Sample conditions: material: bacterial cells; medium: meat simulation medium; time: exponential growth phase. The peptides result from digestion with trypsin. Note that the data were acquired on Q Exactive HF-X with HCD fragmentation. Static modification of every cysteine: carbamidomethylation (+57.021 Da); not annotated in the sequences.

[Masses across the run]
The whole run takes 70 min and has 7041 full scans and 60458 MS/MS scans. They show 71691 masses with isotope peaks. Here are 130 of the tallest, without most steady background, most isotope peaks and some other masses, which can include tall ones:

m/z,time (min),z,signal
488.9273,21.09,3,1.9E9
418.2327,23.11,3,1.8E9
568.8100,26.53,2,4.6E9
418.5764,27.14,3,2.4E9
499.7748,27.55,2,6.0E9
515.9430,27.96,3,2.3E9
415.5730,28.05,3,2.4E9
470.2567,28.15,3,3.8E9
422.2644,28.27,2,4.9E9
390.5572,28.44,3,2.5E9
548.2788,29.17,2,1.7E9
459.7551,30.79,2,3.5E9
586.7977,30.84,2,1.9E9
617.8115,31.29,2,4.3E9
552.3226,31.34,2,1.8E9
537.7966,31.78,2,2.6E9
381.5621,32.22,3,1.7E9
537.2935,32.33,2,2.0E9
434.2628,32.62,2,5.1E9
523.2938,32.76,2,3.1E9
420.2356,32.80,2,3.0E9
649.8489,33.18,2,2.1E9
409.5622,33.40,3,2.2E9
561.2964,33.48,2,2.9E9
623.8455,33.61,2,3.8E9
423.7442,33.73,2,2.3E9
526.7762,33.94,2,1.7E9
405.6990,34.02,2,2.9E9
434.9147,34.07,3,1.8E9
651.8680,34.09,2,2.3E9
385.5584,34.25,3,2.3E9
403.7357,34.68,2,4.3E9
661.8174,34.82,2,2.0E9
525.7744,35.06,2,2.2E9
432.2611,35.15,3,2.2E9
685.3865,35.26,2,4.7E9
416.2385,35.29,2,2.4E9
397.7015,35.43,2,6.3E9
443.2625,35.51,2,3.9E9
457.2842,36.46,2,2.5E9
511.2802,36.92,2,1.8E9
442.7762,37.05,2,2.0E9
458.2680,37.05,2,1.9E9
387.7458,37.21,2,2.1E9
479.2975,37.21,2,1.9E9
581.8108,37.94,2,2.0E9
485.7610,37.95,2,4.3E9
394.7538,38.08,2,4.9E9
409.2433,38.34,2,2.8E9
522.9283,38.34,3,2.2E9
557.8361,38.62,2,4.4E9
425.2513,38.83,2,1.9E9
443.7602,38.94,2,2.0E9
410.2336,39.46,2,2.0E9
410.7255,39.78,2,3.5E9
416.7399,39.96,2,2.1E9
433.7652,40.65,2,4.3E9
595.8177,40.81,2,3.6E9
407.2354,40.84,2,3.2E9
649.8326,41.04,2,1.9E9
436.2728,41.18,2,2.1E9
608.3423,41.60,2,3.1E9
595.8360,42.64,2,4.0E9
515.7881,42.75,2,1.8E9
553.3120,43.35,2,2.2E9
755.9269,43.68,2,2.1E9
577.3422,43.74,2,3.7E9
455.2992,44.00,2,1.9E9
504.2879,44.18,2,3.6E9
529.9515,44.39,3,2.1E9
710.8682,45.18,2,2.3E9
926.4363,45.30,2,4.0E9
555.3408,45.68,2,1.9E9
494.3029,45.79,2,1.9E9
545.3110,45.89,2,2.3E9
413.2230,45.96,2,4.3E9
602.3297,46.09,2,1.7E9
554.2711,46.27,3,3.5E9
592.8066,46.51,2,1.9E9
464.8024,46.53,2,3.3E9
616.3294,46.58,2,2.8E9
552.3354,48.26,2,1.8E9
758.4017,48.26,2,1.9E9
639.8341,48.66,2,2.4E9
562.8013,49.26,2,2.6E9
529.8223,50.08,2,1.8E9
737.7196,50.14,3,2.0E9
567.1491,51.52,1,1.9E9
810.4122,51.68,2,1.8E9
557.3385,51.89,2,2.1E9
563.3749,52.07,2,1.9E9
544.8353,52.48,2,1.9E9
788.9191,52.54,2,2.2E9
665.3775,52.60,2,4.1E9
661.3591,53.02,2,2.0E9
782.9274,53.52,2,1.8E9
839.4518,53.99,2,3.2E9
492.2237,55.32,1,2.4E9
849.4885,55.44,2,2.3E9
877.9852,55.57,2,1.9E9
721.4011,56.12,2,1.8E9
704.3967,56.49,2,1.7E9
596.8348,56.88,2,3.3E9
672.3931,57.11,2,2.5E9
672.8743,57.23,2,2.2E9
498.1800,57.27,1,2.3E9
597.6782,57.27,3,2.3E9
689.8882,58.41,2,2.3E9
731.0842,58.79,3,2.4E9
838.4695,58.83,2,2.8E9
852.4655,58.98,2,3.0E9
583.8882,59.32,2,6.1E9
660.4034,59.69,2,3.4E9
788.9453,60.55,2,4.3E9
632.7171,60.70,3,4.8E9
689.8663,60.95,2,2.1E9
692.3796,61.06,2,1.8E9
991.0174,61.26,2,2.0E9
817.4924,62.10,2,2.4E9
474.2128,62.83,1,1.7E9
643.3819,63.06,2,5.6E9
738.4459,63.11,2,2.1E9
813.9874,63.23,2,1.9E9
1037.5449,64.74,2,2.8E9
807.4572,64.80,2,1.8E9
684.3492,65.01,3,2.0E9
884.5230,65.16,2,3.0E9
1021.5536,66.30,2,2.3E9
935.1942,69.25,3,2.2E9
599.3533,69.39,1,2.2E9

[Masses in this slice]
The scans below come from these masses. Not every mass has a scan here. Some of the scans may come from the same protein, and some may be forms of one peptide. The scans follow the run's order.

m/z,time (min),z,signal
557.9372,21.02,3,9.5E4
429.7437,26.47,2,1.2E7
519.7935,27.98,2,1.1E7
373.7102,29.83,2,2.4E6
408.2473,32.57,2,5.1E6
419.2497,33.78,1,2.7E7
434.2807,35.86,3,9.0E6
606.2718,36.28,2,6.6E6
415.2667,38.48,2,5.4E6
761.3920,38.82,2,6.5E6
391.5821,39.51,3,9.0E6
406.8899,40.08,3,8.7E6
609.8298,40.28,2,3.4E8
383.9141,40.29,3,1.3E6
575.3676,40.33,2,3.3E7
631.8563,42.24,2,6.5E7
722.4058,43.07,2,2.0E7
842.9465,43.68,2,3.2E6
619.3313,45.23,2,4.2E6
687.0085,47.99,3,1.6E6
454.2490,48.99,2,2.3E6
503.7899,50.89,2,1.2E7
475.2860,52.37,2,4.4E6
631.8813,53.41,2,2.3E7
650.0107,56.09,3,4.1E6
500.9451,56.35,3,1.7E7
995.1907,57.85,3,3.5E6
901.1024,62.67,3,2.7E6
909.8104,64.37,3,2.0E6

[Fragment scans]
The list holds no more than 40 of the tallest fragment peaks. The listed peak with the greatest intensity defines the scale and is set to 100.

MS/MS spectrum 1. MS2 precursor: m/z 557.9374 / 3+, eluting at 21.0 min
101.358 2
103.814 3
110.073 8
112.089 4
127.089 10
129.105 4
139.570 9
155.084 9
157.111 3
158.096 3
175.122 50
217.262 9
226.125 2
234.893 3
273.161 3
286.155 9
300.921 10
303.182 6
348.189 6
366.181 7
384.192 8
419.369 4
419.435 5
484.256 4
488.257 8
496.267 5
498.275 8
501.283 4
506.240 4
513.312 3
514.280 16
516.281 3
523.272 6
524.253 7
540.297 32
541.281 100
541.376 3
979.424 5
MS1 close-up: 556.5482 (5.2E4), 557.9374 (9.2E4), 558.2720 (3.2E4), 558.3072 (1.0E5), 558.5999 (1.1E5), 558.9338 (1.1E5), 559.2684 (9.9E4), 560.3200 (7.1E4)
Likeliest peptide: no reliable match

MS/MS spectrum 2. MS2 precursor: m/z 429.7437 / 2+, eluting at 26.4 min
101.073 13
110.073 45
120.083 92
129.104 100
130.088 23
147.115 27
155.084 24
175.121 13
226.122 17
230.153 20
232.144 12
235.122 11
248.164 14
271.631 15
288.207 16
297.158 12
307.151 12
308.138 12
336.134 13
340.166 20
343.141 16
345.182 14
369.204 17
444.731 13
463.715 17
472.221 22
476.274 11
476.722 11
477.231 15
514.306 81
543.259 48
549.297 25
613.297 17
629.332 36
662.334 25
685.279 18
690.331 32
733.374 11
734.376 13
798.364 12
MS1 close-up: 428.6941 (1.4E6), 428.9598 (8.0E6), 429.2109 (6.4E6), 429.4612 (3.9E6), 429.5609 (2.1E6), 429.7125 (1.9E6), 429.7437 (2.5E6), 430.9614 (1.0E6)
Likeliest peptide: unidentified

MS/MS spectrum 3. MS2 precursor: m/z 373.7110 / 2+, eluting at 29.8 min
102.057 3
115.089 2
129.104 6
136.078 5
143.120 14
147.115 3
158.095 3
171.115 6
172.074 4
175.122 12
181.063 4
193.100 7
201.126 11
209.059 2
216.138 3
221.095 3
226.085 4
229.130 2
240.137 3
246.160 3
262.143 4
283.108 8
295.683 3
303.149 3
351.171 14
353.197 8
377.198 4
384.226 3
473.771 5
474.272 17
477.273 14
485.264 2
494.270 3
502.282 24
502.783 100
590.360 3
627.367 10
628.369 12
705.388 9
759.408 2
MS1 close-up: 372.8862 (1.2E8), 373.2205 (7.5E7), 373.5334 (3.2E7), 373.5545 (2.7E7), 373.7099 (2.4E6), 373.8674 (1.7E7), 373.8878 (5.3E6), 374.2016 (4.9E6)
Likeliest peptide: TVNIGDK
P(correct): 85%
Other possibilities: n/a
Protein: XRE family transcriptional regulator (CNY62_03400, A0A291BWE1)
Annotation:
147.115 y1
262.143 y2
201.126 b2
485.264 b5

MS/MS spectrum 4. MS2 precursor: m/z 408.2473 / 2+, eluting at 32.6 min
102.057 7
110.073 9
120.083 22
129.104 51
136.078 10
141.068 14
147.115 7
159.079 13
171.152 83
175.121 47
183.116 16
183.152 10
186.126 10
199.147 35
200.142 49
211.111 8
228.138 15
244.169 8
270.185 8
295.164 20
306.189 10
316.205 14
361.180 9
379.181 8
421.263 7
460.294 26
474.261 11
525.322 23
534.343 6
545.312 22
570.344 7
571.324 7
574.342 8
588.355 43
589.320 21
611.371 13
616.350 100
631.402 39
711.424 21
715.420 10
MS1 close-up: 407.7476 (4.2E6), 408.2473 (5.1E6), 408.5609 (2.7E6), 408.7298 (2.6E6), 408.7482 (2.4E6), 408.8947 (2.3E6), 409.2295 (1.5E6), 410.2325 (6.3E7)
Likeliest peptide: NLQTAIR
P(correct): 90%
Other possibilities: n/a
Protein: Adenine DNA glycosylase (mutY, A0A2X0S7G7)
Annotation:
175.121 y1
460.294 y4
588.355 y5
228.138 b2
570.344 y5-H2O
571.324 y5-NH3
211.111 b2-NH3
200.142 a2

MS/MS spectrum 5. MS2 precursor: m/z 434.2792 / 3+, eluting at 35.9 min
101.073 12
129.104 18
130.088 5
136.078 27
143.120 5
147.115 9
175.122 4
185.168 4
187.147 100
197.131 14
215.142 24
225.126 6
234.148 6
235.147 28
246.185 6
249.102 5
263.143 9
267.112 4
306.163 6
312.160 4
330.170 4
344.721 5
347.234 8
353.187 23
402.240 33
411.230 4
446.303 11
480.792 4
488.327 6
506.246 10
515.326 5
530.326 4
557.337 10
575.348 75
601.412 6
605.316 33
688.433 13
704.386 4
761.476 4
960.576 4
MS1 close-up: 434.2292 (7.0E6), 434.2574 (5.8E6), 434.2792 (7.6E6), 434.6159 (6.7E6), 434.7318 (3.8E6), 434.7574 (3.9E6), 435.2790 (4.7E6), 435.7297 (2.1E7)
Likeliest peptide: KIVAQTLRPFK
P(correct): 90%
Other possibilities: n/a
Protein: Glutamate racemase (murI, A0A1D2LZX2)
Annotation:
147.115 y1
761.476 y6
960.576 y8
480.792 y8^2+
530.326 y9^2+
129.104 y1-H2O
130.088 y1-NH3
101.073 Q immonium

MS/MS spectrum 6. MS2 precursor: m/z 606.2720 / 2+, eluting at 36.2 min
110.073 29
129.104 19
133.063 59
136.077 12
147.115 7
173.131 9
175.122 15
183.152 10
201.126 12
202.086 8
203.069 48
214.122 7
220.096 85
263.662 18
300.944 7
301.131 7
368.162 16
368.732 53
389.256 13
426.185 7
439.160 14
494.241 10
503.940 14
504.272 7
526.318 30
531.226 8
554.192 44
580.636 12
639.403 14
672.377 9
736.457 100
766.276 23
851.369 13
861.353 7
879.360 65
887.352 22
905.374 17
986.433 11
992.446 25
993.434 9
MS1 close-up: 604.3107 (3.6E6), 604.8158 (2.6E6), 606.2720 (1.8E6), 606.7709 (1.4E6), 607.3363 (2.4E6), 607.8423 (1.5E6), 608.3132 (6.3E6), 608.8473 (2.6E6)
Likeliest peptide: DGEHDPDLISN
P(correct): 99%
Other possibilities: n/a
Protein: DUF1033 domain-containing protein (BTBSAS_20219, A0A1D2LCZ6)
Annotation:
133.063 y1
220.096 y2
439.160 b4
554.192 b5
766.276 b7
879.360 b8
992.446 b9
202.086 y2-H2O
203.069 y2-NH3
861.353 b8-H2O
851.369 a8
173.131 internal IS-CO
201.126 internal IS
110.073 H immonium

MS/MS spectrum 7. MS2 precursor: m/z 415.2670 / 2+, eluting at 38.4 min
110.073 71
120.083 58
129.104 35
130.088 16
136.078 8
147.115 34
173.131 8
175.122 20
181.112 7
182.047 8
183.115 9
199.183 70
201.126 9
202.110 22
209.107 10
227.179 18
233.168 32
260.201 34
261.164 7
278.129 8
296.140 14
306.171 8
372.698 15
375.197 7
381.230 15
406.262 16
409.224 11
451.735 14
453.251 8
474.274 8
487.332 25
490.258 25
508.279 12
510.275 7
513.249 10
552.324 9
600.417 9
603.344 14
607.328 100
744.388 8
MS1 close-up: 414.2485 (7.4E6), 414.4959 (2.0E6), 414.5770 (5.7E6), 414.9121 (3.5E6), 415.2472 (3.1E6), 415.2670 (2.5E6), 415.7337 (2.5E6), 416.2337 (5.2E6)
Likeliest peptide: QTIGAVLK
P(correct): 95%
Other possibilities: n/a
Protein: MFS transporter (BTBSAS_10181, A0A1D2LE94)
Annotation:
147.115 y1
260.201 y2
487.332 y5
600.417 y6
130.088 y1-NH3
453.251 b5-H2O
552.324 b6-H2O
406.262 precursor-H2O^2+

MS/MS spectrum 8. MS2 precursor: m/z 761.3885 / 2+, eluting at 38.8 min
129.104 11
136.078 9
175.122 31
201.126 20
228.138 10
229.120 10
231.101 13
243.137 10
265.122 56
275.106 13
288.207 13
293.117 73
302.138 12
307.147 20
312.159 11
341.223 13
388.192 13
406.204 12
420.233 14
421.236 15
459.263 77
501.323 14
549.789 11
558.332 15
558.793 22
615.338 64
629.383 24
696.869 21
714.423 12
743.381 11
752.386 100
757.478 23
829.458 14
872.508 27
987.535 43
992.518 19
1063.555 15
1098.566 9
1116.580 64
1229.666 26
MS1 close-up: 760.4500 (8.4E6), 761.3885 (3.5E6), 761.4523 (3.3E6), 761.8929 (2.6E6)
Likeliest peptide: EVTEAYDGVVPQSK
P(correct): 99%
Other possibilities: n/a
Protein: Adenine DNA glycosylase (mutY, A0A2X0S7G7)
Annotation:
459.263 y4
558.332 y5
714.423 y7
829.458 y8
992.518 y9
1063.555 y10
696.869 y13^2+
229.120 b2
129.104 y1-H2O
312.159 b3-H2O
201.126 a2
752.386 precursor-H2O^2+
302.138 internal TEA
136.078 Y immonium

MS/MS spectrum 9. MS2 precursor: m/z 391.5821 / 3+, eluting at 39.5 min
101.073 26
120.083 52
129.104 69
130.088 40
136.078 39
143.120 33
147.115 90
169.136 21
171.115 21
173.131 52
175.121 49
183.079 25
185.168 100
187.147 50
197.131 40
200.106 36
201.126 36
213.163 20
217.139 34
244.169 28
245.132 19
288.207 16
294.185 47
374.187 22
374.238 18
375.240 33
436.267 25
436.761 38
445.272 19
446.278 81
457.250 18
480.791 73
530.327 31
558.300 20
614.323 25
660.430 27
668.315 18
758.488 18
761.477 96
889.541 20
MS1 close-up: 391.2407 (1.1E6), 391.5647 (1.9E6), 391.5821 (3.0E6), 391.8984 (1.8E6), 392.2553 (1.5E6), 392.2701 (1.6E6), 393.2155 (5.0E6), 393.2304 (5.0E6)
Against scan 5, this peptide measures about 128.09 Da lighter. The peaks in common include that scan's y1, y6, y8^2+ and y9^2+.
Likeliest peptide: IVAQTLRPFK
P(correct): 99%
Other possibilities: n/a
Protein: Glutamate racemase (murI, A0A1D2LZX2)
Annotation:
147.115 y1
294.185 y2
660.430 y5
761.477 y6
889.541 y7
445.272 y7^2+
480.791 y8^2+
530.327 y9^2+
213.163 b2
129.104 y1-H2O
130.088 y1-NH3
436.267 y7-H2O^2+
436.761 y7-NH3^2+
185.168 a2
143.120 internal VA-CO
171.115 internal VA
200.106 internal AQ
217.139 internal PF-CO
245.132 internal PF
101.073 Q immonium
120.083 F immonium

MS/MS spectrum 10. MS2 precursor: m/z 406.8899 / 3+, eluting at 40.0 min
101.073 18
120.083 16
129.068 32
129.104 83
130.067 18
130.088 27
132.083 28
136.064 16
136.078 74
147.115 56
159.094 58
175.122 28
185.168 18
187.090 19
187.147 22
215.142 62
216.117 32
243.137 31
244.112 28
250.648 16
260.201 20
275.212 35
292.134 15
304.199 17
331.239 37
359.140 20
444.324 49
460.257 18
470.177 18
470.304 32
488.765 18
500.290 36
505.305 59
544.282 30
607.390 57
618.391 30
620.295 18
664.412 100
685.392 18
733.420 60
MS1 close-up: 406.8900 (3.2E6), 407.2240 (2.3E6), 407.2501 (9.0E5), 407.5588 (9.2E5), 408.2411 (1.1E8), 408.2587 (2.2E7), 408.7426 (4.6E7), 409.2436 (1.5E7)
Likeliest peptide: IEGWDITEKK
P(correct): 99%
Other possibilities: n/a
Protein: XRE family transcriptional regulator (CNY62_03400, A0A291BWE1)
Annotation:
147.115 y1
275.212 y2
505.305 y4
618.391 y5
733.420 y6
460.257 y7^2+
488.765 y8^2+
243.137 b2
129.104 y1-H2O
130.088 y1-NH3
544.282 y9-H2O^2+
215.142 a2
359.140 internal GWD
159.094 W immonium

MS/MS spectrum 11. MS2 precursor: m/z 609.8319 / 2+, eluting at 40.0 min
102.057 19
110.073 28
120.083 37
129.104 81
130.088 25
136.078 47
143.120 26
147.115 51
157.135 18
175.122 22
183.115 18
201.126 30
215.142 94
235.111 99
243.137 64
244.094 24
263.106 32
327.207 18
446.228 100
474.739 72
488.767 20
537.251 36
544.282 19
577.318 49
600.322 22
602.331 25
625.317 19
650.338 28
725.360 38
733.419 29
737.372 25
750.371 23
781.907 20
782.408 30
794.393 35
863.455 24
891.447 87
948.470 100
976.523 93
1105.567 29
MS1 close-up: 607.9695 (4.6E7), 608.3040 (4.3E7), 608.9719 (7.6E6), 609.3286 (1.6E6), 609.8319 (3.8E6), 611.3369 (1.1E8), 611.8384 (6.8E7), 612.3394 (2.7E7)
Same neutral mass as scan 10, in a different charge state and at about the same time. Shared peaks include that scan's b2, y1, y6 and y8^2+.
Likeliest peptide: IEGWDITEKK
P(correct): 90%
Other possibilities: n/a
Protein: XRE family transcriptional regulator (CNY62_03400, A0A291BWE1)
Annotation:
147.115 y1
733.419 y6
976.523 y8
488.767 y8^2+
1105.567 y9
243.137 b2
129.104 y1-H2O
130.088 y1-NH3
544.282 y9-H2O^2+
215.142 a2
102.057 E immonium
Apparently also in the isolation window: VGIGPGSICTTR, 2+, precursor 609.33. Ions: y1 175.122, b4 327.207, y4 537.251, y5 650.338, y6 737.372, y7 794.393, y8 891.447, y9 948.470

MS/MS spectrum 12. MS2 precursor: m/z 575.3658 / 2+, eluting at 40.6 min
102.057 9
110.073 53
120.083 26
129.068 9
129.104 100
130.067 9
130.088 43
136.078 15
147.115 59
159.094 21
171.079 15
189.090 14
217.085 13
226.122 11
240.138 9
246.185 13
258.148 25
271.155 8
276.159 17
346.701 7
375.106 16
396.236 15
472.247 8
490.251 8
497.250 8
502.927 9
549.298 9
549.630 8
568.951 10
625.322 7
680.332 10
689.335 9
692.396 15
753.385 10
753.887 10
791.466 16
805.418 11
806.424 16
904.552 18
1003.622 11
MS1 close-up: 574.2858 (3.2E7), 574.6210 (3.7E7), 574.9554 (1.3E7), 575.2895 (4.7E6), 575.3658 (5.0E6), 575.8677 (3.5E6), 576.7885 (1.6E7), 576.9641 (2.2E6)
Likeliest peptide: NRPPLNVLVK
P(correct): 99%
Other possibilities: n/a
Protein: XRE family transcriptional regulator (CNY62_03400, A0A291BWE1)
Annotation:
147.115 y1
246.185 y2
271.155 b2
692.396 b6
346.701 b6^2+
791.466 b7
396.236 b7^2+
904.552 b8
1003.622 b9
129.104 y1-H2O
130.088 y1-NH3

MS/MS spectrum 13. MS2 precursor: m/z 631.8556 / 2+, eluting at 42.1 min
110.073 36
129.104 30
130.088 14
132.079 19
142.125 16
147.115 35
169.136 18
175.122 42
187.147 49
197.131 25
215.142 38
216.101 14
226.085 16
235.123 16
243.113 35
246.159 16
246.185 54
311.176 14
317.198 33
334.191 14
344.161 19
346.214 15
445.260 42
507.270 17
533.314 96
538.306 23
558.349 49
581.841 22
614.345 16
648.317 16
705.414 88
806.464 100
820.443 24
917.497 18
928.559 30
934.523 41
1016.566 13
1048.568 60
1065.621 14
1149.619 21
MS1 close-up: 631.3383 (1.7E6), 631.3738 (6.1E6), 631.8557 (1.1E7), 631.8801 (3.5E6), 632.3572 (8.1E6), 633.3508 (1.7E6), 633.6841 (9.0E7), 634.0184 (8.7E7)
Likeliest peptide: ITNQTFLQAAR
P(correct): 99%
Other possibilities: n/a
Protein: Uroporphyrinogen decarboxylase (hemE, A0A1D2LR59)
Annotation:
175.122 y1
246.159 y2
317.198 y3
445.260 y4
558.349 y5
705.414 y6
806.464 y7
934.523 y8
1048.568 y9
1149.619 y10
215.142 b2
917.497 y8-NH3
197.131 b2-H2O
311.176 b3-H2O
187.147 a2
216.101 internal TN
243.113 internal NQ
344.161 internal TNQ
Apparently also in the isolation window: VPHGGGGIILDVK, 2+, precursor 631.38. Ions: y1 147.115, y2 246.185, b3 334.191, y10 928.559, b11 1016.566, y11 1065.621

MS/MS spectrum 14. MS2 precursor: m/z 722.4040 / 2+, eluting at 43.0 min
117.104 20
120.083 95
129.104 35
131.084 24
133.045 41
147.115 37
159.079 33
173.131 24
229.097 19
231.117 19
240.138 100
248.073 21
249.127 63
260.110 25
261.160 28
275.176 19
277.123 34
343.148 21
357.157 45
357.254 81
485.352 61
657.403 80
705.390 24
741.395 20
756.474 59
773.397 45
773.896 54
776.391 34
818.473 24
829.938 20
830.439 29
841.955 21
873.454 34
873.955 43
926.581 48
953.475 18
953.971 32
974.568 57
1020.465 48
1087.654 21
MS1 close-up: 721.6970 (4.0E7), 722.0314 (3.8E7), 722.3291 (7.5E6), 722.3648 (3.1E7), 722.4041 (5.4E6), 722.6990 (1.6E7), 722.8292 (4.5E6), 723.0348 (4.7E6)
Likeliest peptide: NNQIGVIGTEGTIK
P(correct): 90%
Other possibilities: n/a
Protein: Glutamate racemase (murI, A0A1D2LZX2)
Annotation:
147.115 y1
705.390 y7
818.473 y8
974.568 y10
1087.654 y11
229.097 b2
357.157 b3
129.104 y1-H2O
Apparently also in the isolation window: GTVCSLGDNDAM[Oxidation]GLVGDKPLK, 3+, precursor 721.70. Ions: b2 159.079, y3 357.254, y4 485.352, y6 657.403, y7 756.474, y9 926.581

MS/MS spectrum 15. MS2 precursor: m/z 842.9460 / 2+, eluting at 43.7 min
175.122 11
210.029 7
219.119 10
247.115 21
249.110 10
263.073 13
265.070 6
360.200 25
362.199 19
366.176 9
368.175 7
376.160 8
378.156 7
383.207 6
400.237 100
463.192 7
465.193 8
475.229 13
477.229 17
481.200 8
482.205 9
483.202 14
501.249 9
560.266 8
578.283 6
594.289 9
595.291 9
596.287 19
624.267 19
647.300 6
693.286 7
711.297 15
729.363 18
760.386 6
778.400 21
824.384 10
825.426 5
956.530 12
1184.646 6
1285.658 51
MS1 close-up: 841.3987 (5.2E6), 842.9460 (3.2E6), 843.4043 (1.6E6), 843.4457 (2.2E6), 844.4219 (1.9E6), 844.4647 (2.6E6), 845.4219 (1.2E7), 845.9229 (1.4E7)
Likeliest peptide: TRQDIDALGSLDPQR
P(correct): 90%
Other possibilities: n/a
Protein: Uroporphyrinogen decarboxylase (hemE, A0A1D2LR59)
Annotation:
175.122 y1
400.237 y3
956.530 y9
1184.646 y11
501.249 b4
729.363 b6
1285.658 b12
383.207 y3-NH3

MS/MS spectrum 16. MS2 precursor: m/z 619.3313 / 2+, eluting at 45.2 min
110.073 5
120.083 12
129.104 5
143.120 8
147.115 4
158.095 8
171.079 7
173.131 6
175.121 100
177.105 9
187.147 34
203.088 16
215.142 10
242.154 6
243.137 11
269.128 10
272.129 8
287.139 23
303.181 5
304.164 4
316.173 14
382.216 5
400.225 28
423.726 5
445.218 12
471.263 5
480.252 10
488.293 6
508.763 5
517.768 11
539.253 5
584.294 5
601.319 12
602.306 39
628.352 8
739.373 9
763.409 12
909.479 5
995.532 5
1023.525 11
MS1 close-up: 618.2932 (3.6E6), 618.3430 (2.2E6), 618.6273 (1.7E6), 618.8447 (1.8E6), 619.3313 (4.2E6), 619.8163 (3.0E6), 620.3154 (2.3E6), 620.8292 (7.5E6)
Likeliest peptide: TLNGLSLYNDK
P(correct): 99%
Other possibilities: n/a
Protein: Uncharacterized protein (BTBSAS_30036, A0A1D2JQY4)
Annotation:
147.115 y1
539.253 y4
739.373 y6
909.479 y8
1023.525 y9
215.142 b2
129.104 y1-H2O
187.147 a2

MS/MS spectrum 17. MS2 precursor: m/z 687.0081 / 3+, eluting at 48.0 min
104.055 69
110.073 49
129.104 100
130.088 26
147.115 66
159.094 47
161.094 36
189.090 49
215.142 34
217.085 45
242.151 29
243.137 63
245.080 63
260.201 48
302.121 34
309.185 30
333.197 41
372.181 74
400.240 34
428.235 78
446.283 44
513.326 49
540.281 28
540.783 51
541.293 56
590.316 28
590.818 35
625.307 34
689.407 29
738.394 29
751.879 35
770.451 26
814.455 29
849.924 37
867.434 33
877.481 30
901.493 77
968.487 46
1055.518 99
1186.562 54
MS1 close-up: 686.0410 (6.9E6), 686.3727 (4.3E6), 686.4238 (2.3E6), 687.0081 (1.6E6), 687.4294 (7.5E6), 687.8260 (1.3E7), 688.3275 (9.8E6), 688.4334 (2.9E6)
Likeliest peptide: no peptide assigned

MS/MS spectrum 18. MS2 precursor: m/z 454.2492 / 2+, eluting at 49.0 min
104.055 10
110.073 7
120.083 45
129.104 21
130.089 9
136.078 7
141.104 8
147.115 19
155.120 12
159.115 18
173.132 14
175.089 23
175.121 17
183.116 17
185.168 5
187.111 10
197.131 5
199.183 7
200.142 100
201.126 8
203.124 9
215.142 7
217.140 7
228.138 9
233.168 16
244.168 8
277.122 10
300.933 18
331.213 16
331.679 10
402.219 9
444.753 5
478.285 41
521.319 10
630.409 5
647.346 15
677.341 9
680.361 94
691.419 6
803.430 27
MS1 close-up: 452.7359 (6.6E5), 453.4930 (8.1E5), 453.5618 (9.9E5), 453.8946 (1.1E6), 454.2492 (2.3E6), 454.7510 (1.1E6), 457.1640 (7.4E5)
Likeliest peptide: NIWYGVR
P(correct): 60%
Other possibilities: n/a
Protein: Transketolase (tkt, A0AAW8R8E8, Carnobacterium divergens), if the peptide is right
Annotation:
175.121 y1
331.213 y3
680.361 y5
228.138 b2
200.142 a2
136.078 Y immonium

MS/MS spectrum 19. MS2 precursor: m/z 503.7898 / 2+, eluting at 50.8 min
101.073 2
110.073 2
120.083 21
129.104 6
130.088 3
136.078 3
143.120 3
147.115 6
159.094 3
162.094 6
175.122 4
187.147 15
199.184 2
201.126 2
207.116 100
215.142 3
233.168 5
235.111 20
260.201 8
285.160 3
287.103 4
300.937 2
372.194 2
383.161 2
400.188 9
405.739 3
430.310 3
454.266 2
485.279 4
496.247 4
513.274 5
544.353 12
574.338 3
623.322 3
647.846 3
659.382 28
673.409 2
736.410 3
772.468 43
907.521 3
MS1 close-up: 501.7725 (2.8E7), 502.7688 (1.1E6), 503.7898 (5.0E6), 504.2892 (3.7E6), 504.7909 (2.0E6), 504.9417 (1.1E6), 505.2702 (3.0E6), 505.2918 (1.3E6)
Likeliest peptide: SFIDNGLLK
P(correct): 99%
Other possibilities: n/a
Protein: Uncharacterized protein (BTBSAS_30036, A0A1D2JQY4)
Annotation:
147.115 y1
260.201 y2
430.310 y4
544.353 y5
659.382 y6
772.468 y7
235.111 b2
129.104 y1-H2O
130.088 y1-NH3
207.116 a2
285.160 internal NGL
287.103 internal DNG
400.188 internal IDNG
120.083 F immonium

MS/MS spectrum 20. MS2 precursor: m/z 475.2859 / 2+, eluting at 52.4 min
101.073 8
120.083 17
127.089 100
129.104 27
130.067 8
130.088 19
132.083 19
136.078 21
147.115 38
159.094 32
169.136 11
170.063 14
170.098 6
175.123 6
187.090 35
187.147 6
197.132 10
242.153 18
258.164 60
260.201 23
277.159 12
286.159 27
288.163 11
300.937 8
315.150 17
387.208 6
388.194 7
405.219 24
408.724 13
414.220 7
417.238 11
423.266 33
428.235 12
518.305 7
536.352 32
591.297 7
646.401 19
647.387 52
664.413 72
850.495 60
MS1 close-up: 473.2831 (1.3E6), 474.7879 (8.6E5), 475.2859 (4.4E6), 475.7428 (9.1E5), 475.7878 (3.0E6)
Likeliest peptide: VWQLYLK
P(correct): 99%
Other possibilities: n/a
Protein: Adenine DNA glycosylase (mutY, A0A2X0S7G7)
Annotation:
147.115 y1
260.201 y2
423.266 y3
536.352 y4
664.413 y5
850.495 y6
286.159 b2
414.220 b3
129.104 y1-H2O
130.088 y1-NH3
647.387 y5-NH3
417.238 y6-NH3^2+
258.164 a2
242.153 internal QL
277.159 internal LY
315.150 internal WQ
405.219 internal QLY
428.235 internal WQL
518.305 internal QLYL
591.297 internal WQLY
101.073 Q immonium
136.078 Y immonium
159.094 W immonium

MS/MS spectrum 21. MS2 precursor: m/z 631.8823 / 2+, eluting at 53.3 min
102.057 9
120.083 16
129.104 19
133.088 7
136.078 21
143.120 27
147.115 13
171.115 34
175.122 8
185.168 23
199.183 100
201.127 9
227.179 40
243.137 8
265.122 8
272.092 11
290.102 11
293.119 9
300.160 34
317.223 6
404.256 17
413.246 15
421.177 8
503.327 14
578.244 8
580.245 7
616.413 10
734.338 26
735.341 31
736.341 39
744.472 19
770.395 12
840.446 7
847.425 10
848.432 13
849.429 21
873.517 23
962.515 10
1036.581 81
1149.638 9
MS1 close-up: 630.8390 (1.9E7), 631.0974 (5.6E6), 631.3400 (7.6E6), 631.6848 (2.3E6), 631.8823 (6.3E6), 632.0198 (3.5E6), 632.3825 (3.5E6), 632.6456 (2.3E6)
Likeliest peptide: IIYEQIVSGLK
P(correct): 99%
Other possibilities: n/a
Protein: Uncharacterized protein (BTBSAS_30036, A0A1D2JQY4)
Annotation:
147.115 y1
317.223 y3
404.256 y4
503.327 y5
616.413 y6
744.472 y7
873.517 y8
1036.581 y9
227.179 b2
129.104 y1-H2O
199.183 a2
143.120 internal GL-CO
171.115 internal GL
265.122 internal YE-CO
293.119 internal YE
421.177 internal YEQ
102.057 E immonium
136.078 Y immonium

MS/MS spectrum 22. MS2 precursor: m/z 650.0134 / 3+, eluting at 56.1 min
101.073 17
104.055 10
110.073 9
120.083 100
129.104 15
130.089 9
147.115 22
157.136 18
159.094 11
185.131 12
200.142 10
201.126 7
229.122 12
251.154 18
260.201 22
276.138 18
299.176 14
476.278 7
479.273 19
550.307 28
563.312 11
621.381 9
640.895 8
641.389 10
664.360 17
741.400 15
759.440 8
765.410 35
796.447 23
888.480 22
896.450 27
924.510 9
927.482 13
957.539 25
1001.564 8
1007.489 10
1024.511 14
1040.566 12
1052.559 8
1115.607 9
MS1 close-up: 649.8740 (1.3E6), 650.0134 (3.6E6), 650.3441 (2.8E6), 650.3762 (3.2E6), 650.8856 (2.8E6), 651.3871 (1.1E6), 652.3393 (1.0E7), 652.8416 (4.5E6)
Likeliest peptide: HLLGEVFQQMTTSSELK
P(correct): 90%
Other possibilities: n/a
Protein: Uncharacterized protein (BTBSAS_30036, A0A1D2JQY4)
Annotation:
147.115 y1
260.201 y2
476.278 y4
563.312 y5
664.360 y6
765.410 y7
896.450 y8
1024.511 y9
251.154 b2
550.307 b5
796.447 b7
924.510 b8
1052.559 b9
129.104 y1-H2O
130.089 y1-NH3
1007.489 y9-NH3
201.126 internal EV-CO
229.122 internal EV
276.138 internal FQ
101.073 Q immonium
104.055 M immonium
110.073 H immonium
120.083 F immonium

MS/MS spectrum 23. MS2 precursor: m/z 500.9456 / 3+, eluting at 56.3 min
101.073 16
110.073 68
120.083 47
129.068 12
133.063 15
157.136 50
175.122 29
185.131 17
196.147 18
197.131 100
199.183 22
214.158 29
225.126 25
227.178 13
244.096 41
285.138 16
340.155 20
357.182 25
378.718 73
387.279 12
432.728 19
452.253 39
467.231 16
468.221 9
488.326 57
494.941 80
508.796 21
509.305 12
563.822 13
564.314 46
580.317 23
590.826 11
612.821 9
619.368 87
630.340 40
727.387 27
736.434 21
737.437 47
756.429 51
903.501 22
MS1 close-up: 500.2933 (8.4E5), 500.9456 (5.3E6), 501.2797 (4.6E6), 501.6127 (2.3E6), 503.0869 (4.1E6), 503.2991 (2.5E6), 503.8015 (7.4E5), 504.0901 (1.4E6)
Likeliest peptide: QLDQLFHMTLVR
P(correct): 99%
Other possibilities: n/a
Protein: Uncharacterized protein (BTBSAS_30036, A0A1D2JQY4)
Annotation:
175.122 y1
387.279 y3
488.326 y4
619.368 y5
756.429 y6
378.718 y6^2+
903.501 y7
452.253 y7^2+
508.796 y8^2+
630.340 y10^2+
357.182 b3
563.822 y9-H2O^2+
564.314 y9-NH3^2+
225.126 b2-NH3
340.155 b3-NH3
467.231 b4-H2O
580.317 b5-H2O
727.387 b6-H2O
432.728 b7-H2O^2+
101.073 a1
214.158 a2
494.941 precursor-H2O^3+
244.096 internal DQ
285.138 internal FH
110.073 H immonium
120.083 F immonium

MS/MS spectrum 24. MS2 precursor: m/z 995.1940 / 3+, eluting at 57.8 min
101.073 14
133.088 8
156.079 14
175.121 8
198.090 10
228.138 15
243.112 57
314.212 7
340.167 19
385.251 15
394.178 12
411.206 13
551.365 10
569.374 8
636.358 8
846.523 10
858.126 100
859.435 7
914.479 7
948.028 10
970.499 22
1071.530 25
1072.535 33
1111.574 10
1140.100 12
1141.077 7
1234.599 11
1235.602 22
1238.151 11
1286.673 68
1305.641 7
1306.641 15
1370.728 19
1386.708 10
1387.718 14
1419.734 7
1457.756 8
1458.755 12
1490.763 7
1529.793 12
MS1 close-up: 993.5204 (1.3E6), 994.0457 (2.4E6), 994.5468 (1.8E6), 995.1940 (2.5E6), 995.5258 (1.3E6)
Likeliest peptide: TVIGFGAPNEGTSKVHGAPLGMDGIEATKK via the M+1 peak
P(correct): 45%
Other possibilities: TVIGFGAPN[Deamidated]EGTSKVHGAPLGMDGIEATKK (15%)
A deamidated peptide is hard to tell from a heavier isotope of the unmodified one.
Protein: Transketolase (tkt, A0AAW8R8E8, Carnobacterium divergens), if the peptide is right
Annotation for the leading candidate:
1387.718 y14
970.499 y19^2+
1306.641 y26^2+
314.212 b3
1458.755 b15
1111.574 y22-H2O^2+

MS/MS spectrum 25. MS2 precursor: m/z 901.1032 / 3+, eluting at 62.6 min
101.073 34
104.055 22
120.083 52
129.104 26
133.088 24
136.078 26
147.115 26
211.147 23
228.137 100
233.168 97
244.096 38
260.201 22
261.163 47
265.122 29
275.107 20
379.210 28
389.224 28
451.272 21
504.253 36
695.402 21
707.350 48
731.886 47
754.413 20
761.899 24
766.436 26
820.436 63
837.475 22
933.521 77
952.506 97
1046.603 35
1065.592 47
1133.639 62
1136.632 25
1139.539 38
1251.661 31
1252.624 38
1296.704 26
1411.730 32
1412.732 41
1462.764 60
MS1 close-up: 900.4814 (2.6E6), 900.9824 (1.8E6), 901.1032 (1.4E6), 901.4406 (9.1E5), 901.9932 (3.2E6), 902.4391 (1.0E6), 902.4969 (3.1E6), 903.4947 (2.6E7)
Likeliest peptide: DTEQVKEFTMDMTNYLLEHDIK via the M+1 peak
P(correct): 45%
Other possibilities: n/a
Protein: Glutamate racemase (murI, A0A1D2LZX2), if the peptide is right
Annotation:
147.115 y1
260.201 y2
754.413 y6
104.055 M immonium
120.083 F immonium
136.078 Y immonium

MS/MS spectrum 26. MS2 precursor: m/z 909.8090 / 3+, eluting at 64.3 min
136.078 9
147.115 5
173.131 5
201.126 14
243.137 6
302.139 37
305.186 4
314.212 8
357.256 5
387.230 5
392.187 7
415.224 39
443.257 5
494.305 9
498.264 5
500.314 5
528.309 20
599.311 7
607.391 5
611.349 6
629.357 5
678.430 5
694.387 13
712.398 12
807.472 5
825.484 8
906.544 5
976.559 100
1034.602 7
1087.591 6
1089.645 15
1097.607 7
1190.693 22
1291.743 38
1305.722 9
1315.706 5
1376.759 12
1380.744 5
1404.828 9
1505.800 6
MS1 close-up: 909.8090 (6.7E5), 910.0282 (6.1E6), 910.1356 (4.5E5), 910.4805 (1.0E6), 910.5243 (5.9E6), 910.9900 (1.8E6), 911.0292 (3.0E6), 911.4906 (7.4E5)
Likeliest peptide: AIQGNMDPAYLTAPWPVLEQELNR via the M+1 peak
P(correct): 40%
Other possibilities: DLDSKNFTTYLQVDDGEVEKLGIK (5%)
Different peptides fit this precursor.
Protein: Uroporphyrinogen decarboxylase (hemE, A0A1D2LR59), if the peptide is right
Annotation for the leading candidate:
1097.607 y9
1380.744 y11
136.078 Y immonium

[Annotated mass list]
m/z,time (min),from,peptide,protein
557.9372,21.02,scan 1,unassigned,-
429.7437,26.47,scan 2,unassigned,-
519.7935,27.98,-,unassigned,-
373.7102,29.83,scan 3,TVNIGDK,XRE family transcriptional regulator (A0A291BWE1)
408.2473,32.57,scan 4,NLQTAIR,mutY
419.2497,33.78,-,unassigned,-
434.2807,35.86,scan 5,KIVAQTLRPFK,murI
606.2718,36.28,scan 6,DGEHDPDLISN,DUF1033 domain-containing protein (A0A1D2LCZ6)
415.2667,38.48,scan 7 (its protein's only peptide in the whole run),QTIGAVLK,MFS transporter (A0A1D2LE94) (rests on one peptide)
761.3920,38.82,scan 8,EVTEAYDGVVPQSK,mutY
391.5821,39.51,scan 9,IVAQTLRPFK,murI
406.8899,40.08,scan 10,IEGWDITEKK,XRE family transcriptional regulator (A0A291BWE1)
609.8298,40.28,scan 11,IEGWDITEKK,XRE family transcriptional regulator (A0A291BWE1)
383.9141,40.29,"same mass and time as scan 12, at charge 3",NRPPLNVLVK,XRE family transcriptional regulator (A0A291BWE1)
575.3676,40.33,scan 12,NRPPLNVLVK,XRE family transcriptional regulator (A0A291BWE1)
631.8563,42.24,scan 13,ITNQTFLQAAR,hemE
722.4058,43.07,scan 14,NNQIGVIGTEGTIK,murI
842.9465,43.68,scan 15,TRQDIDALGSLDPQR,hemE
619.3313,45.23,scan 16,TLNGLSLYNDK,Uncharacterized protein (A0A1D2JQY4)
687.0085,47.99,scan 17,unassigned,-
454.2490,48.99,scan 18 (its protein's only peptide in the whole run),NIWYGVR (uncertain),"tkt, if the peptide is right (rests on one peptide)"
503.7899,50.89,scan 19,SFIDNGLLK,Uncharacterized protein (A0A1D2JQY4)
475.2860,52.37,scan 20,VWQLYLK,mutY
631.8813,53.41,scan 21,IIYEQIVSGLK,Uncharacterized protein (A0A1D2JQY4)
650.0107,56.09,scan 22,HLLGEVFQQMTTSSELK,Uncharacterized protein (A0A1D2JQY4)
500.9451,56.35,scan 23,QLDQLFHMTLVR,Uncharacterized protein (A0A1D2JQY4)
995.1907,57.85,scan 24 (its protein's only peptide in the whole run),TVIGFGAPNEGTSKVHGAPLGMDGIEATKK via the M+1 peak (only a guess),"tkt, if the peptide is right (rests on one peptide)"
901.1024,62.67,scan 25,DTEQVKEFTMDMTNYLLEHDIK via the M+1 peak (only a guess),"murI, if the peptide is right"
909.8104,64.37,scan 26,AIQGNMDPAYLTAPWPVLEQELNR via the M+1 peak (only a guess),"hemE, if the peptide is right"

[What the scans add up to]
- Scans 3, 10, 11 and 12: 3 peptides of XRE family transcriptional regulator (CNY62_03400, A0A291BWE1). These scans cover residues 11-17, 51-60 and 122-131 of its 131 residues.
- Scans 4, 8 and 20: 3 peptides of Adenine DNA glycosylase (mutY, A0A2X0S7G7). These scans cover residues 94-114 and 349-355 of its 360 residues.
- Scans 5, 9 and 14: 3 peptides of Glutamate racemase (murI, A0A1D2LZX2). These scans cover residues 108-121 and 162-172 of its 269 residues. Scan 25 may belong here too.
- Scans 13 and 15: 2 peptides of Uroporphyrinogen decarboxylase (hemE, A0A1D2LR59). These scans cover residues 7-17 and 107-121 of its 349 residues. Scan 26 may belong here too.
- Scans 16, 19, 21, 22 and 23: 5 peptides of Uncharacterized protein (BTBSAS_30036, A0A1D2JQY4). These scans cover residues 72-82, 131-153, 218-226 and 251-267 of its 328 residues.